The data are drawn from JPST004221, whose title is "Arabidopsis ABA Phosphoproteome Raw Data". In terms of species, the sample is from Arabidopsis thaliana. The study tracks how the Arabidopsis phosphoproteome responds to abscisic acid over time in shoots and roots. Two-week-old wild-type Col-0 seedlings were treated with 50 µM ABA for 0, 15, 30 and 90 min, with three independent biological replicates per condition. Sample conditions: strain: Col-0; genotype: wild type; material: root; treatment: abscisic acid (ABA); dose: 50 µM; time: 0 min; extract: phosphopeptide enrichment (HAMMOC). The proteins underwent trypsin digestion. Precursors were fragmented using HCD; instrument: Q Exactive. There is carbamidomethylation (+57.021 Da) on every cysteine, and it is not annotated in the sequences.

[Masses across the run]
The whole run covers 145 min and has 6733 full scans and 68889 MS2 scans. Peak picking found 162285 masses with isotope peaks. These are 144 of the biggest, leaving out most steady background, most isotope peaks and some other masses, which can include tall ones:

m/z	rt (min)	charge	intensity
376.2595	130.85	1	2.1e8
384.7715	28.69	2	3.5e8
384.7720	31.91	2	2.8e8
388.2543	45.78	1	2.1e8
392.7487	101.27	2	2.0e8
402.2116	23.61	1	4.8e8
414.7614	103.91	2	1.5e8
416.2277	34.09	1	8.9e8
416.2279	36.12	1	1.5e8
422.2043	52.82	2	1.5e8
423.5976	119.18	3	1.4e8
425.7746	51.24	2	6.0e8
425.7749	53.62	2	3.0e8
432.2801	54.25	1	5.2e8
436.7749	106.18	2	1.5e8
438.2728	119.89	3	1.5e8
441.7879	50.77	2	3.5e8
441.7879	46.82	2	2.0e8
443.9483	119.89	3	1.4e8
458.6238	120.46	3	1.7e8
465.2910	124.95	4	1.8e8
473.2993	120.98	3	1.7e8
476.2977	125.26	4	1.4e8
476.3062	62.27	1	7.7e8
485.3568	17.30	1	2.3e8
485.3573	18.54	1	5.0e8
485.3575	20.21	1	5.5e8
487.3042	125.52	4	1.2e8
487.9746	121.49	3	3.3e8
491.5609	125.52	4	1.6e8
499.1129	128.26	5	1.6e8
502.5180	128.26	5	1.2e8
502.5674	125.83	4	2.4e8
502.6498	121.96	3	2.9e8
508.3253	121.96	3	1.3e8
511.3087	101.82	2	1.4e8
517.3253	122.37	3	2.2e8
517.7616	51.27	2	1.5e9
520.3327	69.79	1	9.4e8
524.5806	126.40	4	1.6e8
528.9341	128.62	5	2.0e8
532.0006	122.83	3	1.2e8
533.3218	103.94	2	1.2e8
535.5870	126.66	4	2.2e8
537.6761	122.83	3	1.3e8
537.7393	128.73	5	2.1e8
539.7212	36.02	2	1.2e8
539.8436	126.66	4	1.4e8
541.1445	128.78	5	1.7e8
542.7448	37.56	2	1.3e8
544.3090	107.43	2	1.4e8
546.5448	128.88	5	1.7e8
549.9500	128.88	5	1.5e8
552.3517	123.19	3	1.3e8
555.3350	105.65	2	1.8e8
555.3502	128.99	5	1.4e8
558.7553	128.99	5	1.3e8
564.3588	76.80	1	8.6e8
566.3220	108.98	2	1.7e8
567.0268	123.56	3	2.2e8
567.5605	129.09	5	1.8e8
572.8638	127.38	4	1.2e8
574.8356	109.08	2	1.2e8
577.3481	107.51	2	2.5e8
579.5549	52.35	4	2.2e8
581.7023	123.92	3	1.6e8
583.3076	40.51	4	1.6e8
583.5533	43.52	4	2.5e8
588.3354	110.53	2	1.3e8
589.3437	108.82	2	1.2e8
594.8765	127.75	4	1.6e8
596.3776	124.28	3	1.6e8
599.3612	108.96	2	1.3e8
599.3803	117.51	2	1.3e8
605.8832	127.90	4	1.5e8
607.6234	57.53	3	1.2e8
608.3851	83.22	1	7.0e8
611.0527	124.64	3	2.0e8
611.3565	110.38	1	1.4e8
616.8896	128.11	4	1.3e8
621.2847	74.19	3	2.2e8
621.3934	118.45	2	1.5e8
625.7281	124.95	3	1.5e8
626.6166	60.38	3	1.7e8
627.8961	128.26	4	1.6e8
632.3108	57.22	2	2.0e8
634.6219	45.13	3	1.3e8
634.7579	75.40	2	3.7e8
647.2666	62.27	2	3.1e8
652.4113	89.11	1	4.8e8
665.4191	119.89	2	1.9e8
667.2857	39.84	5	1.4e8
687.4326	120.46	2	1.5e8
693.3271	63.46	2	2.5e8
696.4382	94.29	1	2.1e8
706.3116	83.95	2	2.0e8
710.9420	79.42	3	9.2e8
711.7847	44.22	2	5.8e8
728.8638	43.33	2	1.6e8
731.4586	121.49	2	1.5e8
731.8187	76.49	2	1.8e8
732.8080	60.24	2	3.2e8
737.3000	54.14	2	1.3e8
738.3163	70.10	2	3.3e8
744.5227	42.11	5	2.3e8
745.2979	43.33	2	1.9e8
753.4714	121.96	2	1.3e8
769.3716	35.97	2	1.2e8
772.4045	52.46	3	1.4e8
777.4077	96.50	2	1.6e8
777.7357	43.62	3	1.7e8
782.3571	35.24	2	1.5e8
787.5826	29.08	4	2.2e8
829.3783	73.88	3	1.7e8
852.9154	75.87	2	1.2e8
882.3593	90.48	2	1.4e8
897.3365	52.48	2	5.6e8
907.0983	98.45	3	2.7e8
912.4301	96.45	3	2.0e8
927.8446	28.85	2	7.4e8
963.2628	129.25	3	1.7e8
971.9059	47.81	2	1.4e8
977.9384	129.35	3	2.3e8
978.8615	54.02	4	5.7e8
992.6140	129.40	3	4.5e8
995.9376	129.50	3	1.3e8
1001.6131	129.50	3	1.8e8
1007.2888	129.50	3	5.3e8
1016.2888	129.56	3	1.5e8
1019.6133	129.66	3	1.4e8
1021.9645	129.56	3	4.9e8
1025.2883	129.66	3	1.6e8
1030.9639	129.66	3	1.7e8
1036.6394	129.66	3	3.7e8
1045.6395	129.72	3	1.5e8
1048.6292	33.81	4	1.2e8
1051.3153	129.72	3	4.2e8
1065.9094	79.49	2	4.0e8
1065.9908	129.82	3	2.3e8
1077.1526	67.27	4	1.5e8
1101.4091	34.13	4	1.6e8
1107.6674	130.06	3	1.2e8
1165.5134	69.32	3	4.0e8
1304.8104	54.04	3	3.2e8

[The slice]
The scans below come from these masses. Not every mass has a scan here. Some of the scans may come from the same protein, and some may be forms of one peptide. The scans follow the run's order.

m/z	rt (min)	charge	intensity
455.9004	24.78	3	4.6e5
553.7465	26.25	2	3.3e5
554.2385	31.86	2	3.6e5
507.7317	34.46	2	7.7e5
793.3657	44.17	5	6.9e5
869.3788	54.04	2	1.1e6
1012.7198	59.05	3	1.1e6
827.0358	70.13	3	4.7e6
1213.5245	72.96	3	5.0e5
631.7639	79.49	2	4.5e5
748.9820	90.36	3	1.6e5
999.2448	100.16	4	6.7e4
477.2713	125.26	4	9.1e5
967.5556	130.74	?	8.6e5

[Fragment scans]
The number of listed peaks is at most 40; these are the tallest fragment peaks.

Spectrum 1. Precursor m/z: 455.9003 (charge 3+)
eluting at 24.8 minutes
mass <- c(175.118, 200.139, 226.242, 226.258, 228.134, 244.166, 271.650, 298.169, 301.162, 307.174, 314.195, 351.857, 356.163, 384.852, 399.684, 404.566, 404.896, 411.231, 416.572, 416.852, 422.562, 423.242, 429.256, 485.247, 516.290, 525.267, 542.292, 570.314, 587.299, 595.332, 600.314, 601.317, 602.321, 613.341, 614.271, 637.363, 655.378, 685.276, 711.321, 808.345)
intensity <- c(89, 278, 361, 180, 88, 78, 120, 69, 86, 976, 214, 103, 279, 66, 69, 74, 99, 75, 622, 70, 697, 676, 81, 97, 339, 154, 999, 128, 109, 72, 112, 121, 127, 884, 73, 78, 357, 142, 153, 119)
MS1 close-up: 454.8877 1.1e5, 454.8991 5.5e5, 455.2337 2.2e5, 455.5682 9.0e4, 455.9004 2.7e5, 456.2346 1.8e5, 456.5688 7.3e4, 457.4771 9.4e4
Explained peaks: 271.650 is b5^2+, 307.174 is y6-H3PO4^2+, 356.163 is y6^2+, 411.231 is b8-H2O^2+, 423.242 is precursor-H3PO4^3+, 429.256 is y4-H3PO4, 516.290 is y5-H3PO4, 525.267 is b5-NH3, 542.292 is b5, 570.314 is y11-H3PO4^2+, 613.341 is y6-H3PO4, 614.271 is y5, 637.363 is b6-H2O, 655.378 is b6, 711.321 is y6
Likeliest peptide: KGIQDIPSGS[Phospho]RK (medium, 70%); KGIQDIPS[Phospho]GSRK (very low, 15%)

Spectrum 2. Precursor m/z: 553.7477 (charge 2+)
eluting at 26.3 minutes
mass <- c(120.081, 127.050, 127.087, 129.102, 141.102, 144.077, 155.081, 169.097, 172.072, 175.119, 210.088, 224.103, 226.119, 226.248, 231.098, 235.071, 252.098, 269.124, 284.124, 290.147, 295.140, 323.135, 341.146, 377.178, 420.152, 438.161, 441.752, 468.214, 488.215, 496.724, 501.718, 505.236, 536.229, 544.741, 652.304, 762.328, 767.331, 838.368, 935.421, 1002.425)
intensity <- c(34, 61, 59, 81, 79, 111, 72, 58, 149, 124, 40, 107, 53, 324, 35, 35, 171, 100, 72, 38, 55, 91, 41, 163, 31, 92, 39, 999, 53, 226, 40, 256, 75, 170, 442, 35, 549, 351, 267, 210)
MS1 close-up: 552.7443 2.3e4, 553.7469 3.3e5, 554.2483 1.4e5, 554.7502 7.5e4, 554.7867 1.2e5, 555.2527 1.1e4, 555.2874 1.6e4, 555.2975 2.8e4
Explained peaks: 120.081 is immonium F, 127.087 is int(GP-CO), 141.102 is int(PA-CO), 144.077 is a2, 155.081 is int(GP), 169.097 is int(PA), 172.072 is b2, 175.119 is y1, 226.119 is int(GPA), 252.098 is b3-NH3, 269.124 is b3, 284.124 is int(PAD), 290.147 is y2, 323.135 is b4-NH3, 341.146 is int(GPAD), 377.178 is y3, 438.161 is b5-NH3, 468.214 is y8^2+, 488.215 is y4-NH3, 496.724 is y9^2+, 505.236 is y4, 544.741 is precursor-H2O^2+, 652.304 is y5, 767.331 is y6, 838.368 is y7, 935.421 is y8
Likeliest peptide: NGPADFQSDR (high, 99%)

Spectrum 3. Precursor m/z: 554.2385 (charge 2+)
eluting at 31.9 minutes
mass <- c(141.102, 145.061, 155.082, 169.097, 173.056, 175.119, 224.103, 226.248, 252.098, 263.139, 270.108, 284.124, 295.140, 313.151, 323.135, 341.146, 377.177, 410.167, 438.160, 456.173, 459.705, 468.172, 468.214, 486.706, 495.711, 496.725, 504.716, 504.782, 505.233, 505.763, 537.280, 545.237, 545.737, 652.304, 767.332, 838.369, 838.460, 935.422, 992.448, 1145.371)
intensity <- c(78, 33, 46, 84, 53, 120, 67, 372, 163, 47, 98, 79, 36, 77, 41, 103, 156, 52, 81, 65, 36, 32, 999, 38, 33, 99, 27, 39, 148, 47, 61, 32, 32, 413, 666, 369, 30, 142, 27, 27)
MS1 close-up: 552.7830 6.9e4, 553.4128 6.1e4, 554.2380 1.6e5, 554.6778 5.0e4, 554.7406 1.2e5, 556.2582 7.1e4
Against scan 2, the neutral mass is about 0.98 Da heavier. Recurring here: that scan's y3, y4, y5, y6, y7, y8, y8^2+ and y9^2+. Moved by the same mass: that scan's b2 to 173.056, b3 to 270.108.
Explained peaks: 141.102 is int(PA-CO), 145.061 is a2, 155.082 is int(GP), 169.097 is int(PA), 173.056 is b2, 175.119 is y1, 252.098 is b3-H2O, 270.108 is b3, 284.124 is int(PAD), 313.151 is a4, 323.135 is b4-H2O, 341.146 is b4, 377.177 is y3, 438.160 is b5-H2O, 456.173 is b5, 459.705 is y8-NH3^2+, 468.214 is y8^2+, 496.725 is y9^2+, 505.233 is y4, 545.237 is precursor-H2O^2+, 545.737 is precursor-H2O^2+ M+1, 652.304 is y5, 767.332 is y6, 838.369 is y7, 935.422 is y8, 992.448 is y9
Likeliest peptide: N[Deamidated]GPADFQSDR (high, 99%)

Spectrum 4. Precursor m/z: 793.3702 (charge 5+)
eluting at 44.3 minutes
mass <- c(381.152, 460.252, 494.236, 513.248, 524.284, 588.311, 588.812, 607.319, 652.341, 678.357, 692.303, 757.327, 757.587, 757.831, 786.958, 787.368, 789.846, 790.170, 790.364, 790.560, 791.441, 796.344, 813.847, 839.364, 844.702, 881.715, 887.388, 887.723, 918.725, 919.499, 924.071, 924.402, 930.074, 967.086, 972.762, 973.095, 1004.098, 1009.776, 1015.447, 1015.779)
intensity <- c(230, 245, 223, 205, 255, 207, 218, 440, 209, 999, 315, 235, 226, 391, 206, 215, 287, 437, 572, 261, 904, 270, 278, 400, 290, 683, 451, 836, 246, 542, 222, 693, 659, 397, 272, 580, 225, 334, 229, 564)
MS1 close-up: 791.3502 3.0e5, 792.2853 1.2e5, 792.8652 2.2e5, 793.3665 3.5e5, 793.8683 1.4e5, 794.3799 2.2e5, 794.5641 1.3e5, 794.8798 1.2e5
Explained peaks: 381.152 is b3, 460.252 is b8^2+, 494.236 is b4, 513.248 is y5, 524.284 is b9^2+, 588.311 is b10^2+, 588.812 is b10^2+ M+1, 607.319 is b5, 652.341 is b11^2+, 678.357 is b6, 692.303 is y12^2+, 791.441 is b7, 813.847 is y14^2+, 844.702 is y21^3+, 887.388 is y22^3+, 887.723 is y22^3+ M+1, 919.499 is b8, 930.074 is y23^3+, 972.762 is y24^3+, 973.095 is y24^3+ M+1, 1015.447 is y25^3+, 1015.779 is y25^3+ M+1
Likeliest peptide: ENHLLALQQQQQQQQHQQQNENSAM[Oxidation]WHQGHGSR (fairly high, 85%); something unlisted (very low, 15%)

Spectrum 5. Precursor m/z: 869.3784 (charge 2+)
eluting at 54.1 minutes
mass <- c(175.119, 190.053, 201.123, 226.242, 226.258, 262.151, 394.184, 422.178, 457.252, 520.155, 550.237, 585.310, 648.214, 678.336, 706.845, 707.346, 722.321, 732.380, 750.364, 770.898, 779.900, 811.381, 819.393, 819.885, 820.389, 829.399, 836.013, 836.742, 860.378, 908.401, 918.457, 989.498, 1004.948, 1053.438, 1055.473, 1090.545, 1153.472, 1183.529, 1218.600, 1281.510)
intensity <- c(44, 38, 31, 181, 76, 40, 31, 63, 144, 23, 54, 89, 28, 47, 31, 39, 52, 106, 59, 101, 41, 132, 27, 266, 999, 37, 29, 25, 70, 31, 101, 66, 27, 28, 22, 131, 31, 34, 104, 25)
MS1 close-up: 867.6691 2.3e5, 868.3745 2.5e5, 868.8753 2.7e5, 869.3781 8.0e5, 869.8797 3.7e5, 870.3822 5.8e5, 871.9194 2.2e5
Explained peaks: 175.119 is y1, 422.178 is b5-H3PO4, 457.252 is y4, 520.155 is b5, 550.237 is b6-H3PO4, 585.310 is y6, 648.214 is b6, 678.336 is y12^2+, 706.845 is y13^2+, 707.346 is y13^2+ M+1, 722.321 is b8-H3PO4, 732.380 is y7, 750.364 is y14^2+, 820.389 is precursor-H3PO4^2+, 860.378 is precursor-H2O^2+, 908.401 is b9-H3PO4, 918.457 is y8, 989.498 is y9, 1055.473 is b10-H3PO4, 1090.545 is y10, 1183.529 is b12-H3PO4, 1218.600 is y11, 1281.510 is b12
Likeliest peptide: S[Phospho]ASGHQTAWFGAPGQR (fairly high, 95%)

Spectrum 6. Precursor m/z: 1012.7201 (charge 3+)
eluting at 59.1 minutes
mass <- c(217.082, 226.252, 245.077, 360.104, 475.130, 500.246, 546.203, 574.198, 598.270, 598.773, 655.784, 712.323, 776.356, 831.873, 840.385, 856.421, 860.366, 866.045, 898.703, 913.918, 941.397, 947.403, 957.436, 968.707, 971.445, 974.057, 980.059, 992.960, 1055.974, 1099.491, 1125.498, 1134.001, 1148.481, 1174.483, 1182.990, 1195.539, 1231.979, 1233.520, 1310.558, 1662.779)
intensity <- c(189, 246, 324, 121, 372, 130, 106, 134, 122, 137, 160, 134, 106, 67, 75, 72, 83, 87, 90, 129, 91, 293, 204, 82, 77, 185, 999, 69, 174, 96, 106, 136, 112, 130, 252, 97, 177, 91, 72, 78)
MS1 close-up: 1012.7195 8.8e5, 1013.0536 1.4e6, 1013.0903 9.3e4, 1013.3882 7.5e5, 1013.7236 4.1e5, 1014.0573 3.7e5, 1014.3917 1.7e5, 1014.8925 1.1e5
Explained peaks: 217.082 is a2, 245.077 is b2, 360.104 is b3, 475.130 is b4, 500.246 is y4, 546.203 is a5, 574.198 is b5, 598.270 is y10^2+, 598.773 is y10^2+ M+1, 655.784 is y11^2+, 712.323 is y12^2+, 776.356 is y13^2+, 831.873 is y14-NH3^2+, 840.385 is y14^2+, 856.421 is y7, 913.918 is y15^2+, 957.436 is y16^2+, 971.445 is y8, 980.059 is precursor-H3PO4^3+, 992.960 is y17^2+, 1055.974 is y19-H3PO4^2+, 1099.491 is y20-H3PO4^2+, 1148.481 is y20^2+, 1182.990 is y21-H3PO4^2+, 1195.539 is y10, 1231.979 is y21^2+, 1310.558 is y11
Likeliest peptide: DEDDVS[Phospho]SGS[Phospho]ASFQQLDSHDQEVSHEK (fairly high, 85%); DEDDVS[Phospho]S[Phospho]GSASFQQLDSHDQEVSHEK (very low, 5%)

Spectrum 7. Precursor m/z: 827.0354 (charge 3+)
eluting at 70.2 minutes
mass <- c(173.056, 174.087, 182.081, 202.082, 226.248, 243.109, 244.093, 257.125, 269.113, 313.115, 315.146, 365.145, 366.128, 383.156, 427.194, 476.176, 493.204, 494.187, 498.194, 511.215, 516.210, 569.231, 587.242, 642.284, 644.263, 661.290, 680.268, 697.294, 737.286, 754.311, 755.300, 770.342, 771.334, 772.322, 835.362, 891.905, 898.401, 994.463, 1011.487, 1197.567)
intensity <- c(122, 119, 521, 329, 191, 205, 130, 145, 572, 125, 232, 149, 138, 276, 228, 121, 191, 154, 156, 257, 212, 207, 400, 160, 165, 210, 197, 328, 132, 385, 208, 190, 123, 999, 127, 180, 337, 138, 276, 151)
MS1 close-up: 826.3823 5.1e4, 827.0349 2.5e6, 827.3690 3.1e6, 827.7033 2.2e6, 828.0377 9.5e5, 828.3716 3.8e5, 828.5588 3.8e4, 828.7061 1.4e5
Explained peaks: 173.056 is b2, 174.087 is int(SN-CO), 182.081 is y1, 202.082 is int(SN), 243.109 is int(NQ), 244.093 is b3, 257.125 is int(QQ), 269.113 is y2, 315.146 is int(WQ), 365.145 is y3-H2O, 366.128 is y3-NH3, 383.156 is y3, 427.194 is int(QPSN), 493.204 is y4-H2O, 494.187 is y4-NH3, 498.194 is b6-H2O, 511.215 is y4, 516.210 is b6, 569.231 is b7-H2O, 587.242 is b7, 642.284 is int(PSNQSQ), 644.263 is b8, 680.268 is y5-NH3, 697.294 is y5, 754.311 is b9-H2O, 755.300 is b9-NH3, 772.322 is b9
Likeliest peptide: DGAGSQAGQPSNQSQQQLWQNSY (high, 99%)

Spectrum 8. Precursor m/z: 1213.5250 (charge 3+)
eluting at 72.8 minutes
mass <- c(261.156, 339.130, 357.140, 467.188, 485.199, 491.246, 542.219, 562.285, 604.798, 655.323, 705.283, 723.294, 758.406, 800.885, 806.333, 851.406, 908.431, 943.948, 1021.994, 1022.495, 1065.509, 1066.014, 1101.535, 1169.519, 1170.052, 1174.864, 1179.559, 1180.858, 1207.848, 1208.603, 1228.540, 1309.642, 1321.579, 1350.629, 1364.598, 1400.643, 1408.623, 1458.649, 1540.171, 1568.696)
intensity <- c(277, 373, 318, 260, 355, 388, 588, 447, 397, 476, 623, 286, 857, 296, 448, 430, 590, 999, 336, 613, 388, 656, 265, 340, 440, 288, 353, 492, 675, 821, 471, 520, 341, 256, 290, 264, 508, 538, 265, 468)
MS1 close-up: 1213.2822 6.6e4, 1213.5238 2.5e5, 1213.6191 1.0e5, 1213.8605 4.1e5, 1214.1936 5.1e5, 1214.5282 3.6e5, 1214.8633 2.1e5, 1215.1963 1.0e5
Explained peaks: 261.156 is y2, 357.140 is b4-H2O, 485.199 is b5-H2O, 491.246 is y4, 542.219 is b6-H2O, 562.285 is y5, 604.798 is y11^2+, 655.323 is y12^2+, 705.283 is b7-H2O, 723.294 is b7, 758.406 is y7, 800.885 is y14^2+, 806.333 is b8-H2O, 851.406 is y15^2+, 908.431 is y16^2+, 943.948 is y17^2+, 1021.994 is y19^2+, 1022.495 is y19^2+ M+1, 1065.509 is y20^2+, 1066.014 is y20^2+ M+1, 1180.858 is precursor-H3PO4^3+, 1207.848 is precursor-NH3^3+, 1208.603 is y11, 1309.642 is y12, 1364.598 is y25^2+, 1458.649 is y27^2+, 1540.171 is y28^2+, 1568.696 is y29^2+
Likeliest peptide: ESGTQGYTSSWS[Phospho]SASGVANTYQTPHSEPVATENK (low, 40%); ESGTQGYTSS[Phospho]WSSASGVANTYQTPHSEPVATENK (very low, 25%); ESGTQGYTSSWSS[Phospho]ASGVANTYQTPHSEPVATENK (very low, 20%); something unlisted (very low, 15%)

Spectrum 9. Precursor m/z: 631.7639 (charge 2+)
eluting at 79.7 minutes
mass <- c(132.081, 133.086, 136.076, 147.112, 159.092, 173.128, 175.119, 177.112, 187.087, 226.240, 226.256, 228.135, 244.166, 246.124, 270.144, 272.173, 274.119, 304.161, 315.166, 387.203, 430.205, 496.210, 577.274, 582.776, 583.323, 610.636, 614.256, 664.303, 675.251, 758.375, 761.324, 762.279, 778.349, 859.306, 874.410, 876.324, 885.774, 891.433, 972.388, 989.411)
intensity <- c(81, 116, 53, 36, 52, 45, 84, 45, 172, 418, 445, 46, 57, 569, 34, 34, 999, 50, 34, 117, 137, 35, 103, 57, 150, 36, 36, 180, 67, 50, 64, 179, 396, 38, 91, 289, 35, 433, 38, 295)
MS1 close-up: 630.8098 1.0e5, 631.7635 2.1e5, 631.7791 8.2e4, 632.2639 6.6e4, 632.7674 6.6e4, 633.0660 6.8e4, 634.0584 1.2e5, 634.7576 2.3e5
Explained peaks: 159.092 is immonium W, 175.119 is y1, 228.135 is int(LN), 246.124 is a2, 274.119 is b2, 304.161 is y2, 315.166 is int(LNS), 387.203 is b3, 430.205 is y4-H3PO4, 577.274 is y5-H3PO4, 582.776 is precursor-H3PO4^2+, 664.303 is y6-H3PO4, 675.251 is y5, 762.279 is y6, 778.349 is y7-H3PO4, 859.306 is y7-NH3, 876.324 is y7, 891.433 is y8-H3PO4, 972.388 is y8-NH3, 989.411 is y8
Likeliest peptide: SWLNSFGS[Phospho]ER (high, 99%)

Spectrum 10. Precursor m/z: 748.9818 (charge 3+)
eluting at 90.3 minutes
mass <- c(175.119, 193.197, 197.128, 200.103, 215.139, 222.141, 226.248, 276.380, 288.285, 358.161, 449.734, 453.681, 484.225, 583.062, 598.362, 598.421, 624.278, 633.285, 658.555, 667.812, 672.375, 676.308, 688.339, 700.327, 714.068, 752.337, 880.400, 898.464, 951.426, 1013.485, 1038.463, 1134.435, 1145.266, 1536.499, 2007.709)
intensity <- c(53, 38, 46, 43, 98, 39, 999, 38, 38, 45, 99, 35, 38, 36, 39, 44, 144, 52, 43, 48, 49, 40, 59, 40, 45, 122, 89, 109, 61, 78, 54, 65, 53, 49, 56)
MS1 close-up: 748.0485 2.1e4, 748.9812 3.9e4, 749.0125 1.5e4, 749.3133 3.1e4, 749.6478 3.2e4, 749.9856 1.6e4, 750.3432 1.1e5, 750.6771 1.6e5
Explained peaks: 175.119 is y1, 215.139 is a2, 358.161 is b3, 624.278 is y5, 633.285 is b5, 676.308 is y12-H3PO4^2+, 688.339 is y6-CH4SO, 752.337 is y6, 880.400 is y7, 951.426 is y8, 1038.463 is y9
Likeliest peptide: ELDFQYS[Phospho]PFSAQQSM[Oxidation]QSR (high, 99%)

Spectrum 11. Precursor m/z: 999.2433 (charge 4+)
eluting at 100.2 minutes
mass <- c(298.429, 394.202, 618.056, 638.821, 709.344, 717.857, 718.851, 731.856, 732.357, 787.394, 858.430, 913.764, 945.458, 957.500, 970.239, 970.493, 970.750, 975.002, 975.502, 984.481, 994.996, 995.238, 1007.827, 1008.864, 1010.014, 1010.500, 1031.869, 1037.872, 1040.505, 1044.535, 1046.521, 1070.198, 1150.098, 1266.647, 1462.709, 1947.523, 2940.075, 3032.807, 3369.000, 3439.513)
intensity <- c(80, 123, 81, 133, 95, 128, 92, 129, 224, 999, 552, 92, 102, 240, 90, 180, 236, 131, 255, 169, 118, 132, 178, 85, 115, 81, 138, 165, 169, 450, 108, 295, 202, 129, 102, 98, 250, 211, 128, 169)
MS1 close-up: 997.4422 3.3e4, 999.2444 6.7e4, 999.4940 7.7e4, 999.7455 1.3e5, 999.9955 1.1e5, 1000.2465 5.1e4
Explained peaks: 394.202 is y7^2+, 638.821 is b12^2+, 731.856 is b13^2+, 732.357 is b13^2+ M+1, 787.394 is y7, 858.430 is y8, 957.500 is y9, 994.996 is precursor-NH3^4+, 995.238 is precursor-NH3^4+ M+1, 1044.535 is y10, 1266.647 is y24^2+, 1462.709 is b13
Likeliest peptide: VSANHQAPVKDEWPSIEKPLAPSTS[Phospho]SLSVAPAESEVR (very low, 15%); VSANHQAPVKDEWPSIEKPLAPS[Phospho]TSSLSVAPAESEVR (very low, 15%); VSANHQAPVKDEWPSIEKPLAPSTSS[Phospho]LSVAPAESEVR (very low, 10%); VSANHQAPVKDEWPSIEKPLAPST[Phospho]SSLSVAPAESEVR (very low, 5%); something unlisted (low, 55%)

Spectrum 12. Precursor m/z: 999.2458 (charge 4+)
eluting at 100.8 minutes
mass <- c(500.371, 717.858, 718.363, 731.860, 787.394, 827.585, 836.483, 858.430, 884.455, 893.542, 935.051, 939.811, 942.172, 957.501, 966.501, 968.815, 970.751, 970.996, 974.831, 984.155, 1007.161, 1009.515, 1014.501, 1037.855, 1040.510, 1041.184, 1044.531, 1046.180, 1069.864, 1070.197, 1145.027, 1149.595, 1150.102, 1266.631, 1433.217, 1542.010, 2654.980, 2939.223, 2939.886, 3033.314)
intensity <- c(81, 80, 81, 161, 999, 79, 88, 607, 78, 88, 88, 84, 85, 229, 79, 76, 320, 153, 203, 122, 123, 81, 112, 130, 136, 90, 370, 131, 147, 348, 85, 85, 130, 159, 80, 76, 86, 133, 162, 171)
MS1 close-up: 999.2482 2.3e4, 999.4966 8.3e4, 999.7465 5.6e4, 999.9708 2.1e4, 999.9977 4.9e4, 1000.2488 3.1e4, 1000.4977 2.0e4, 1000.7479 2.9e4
Explained peaks: 731.860 is b13^2+, 787.394 is y7, 858.430 is y8, 957.501 is y9, 984.155 is b27^3+, 1044.531 is y10, 1046.180 is b29^3+, 1069.864 is b30^3+, 1070.197 is b30^3+ M+1, 1149.595 is b21^2+, 1150.102 is b21^2+ M+1, 1266.631 is y24^2+
Likeliest peptide: VSANHQAPVKDEWPSIEKPLAPSTS[Phospho]SLSVAPAESEVR (very low, 20%); VSANHQAPVKDEWPSIEKPLAPS[Phospho]TSSLSVAPAESEVR (very low, 15%); VSANHQAPVKDEWPSIEKPLAPSTSS[Phospho]LSVAPAESEVR (very low, 15%); VSANHQAPVKDEWPSIEKPLAPST[Phospho]SSLSVAPAESEVR (very low, 10%); something unlisted (low, 40%)

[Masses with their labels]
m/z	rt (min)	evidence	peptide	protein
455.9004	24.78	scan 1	KGIQDIPSGS[Phospho]RK (site uncertain)	F15D2.28
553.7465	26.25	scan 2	NGPADFQSDR	F15D2.28
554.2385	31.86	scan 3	N[Deamidated]GPADFQSDR	F15D2.28
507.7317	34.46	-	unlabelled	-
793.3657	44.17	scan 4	ENHLLALQQQQQQQQHQQQNENSAM[Oxidation]WHQGHGSR	F15D2.28
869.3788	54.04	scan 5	S[Phospho]ASGHQTAWFGAPGQR	F15D2.28
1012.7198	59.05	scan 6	DEDDVS[Phospho]SGS[Phospho]ASFQQLDSHDQEVSHEK (site uncertain)	F15D2.28
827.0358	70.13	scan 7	DGAGSQAGQPSNQSQQQLWQNSY	F15D2.28
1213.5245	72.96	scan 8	ESGTQGYTSSWS[Phospho]SASGVANTYQTPHSEPVATENK (site uncertain)	F15D2.28
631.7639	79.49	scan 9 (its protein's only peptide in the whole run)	SWLNSFGS[Phospho]ER	At1g10020 (O80593) (rests on one peptide)
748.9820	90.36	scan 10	ELDFQYS[Phospho]PFSAQQSM[Oxidation]QSR	F15D2.28
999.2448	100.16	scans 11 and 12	VSANHQAPVKDEWPSIEKPLAPSTS[Phospho]SLSVAPAESEVR (only a guess)	F15D2.28, if the peptide is right
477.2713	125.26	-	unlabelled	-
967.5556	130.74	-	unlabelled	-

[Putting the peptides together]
- Scans 1, 2, 3, 4, 5, 6, 7, 8 and 10: 8 peptides of Uncharacterized protein F15D2.28 (F15D2.28, Q9C7R4). These scans cover residues 12-23, 156-189, 204-219, 288-297, 358-383, 552-569, 732-764 and 836-858 of its 858 residues. Scans 11 and 12 may belong here too.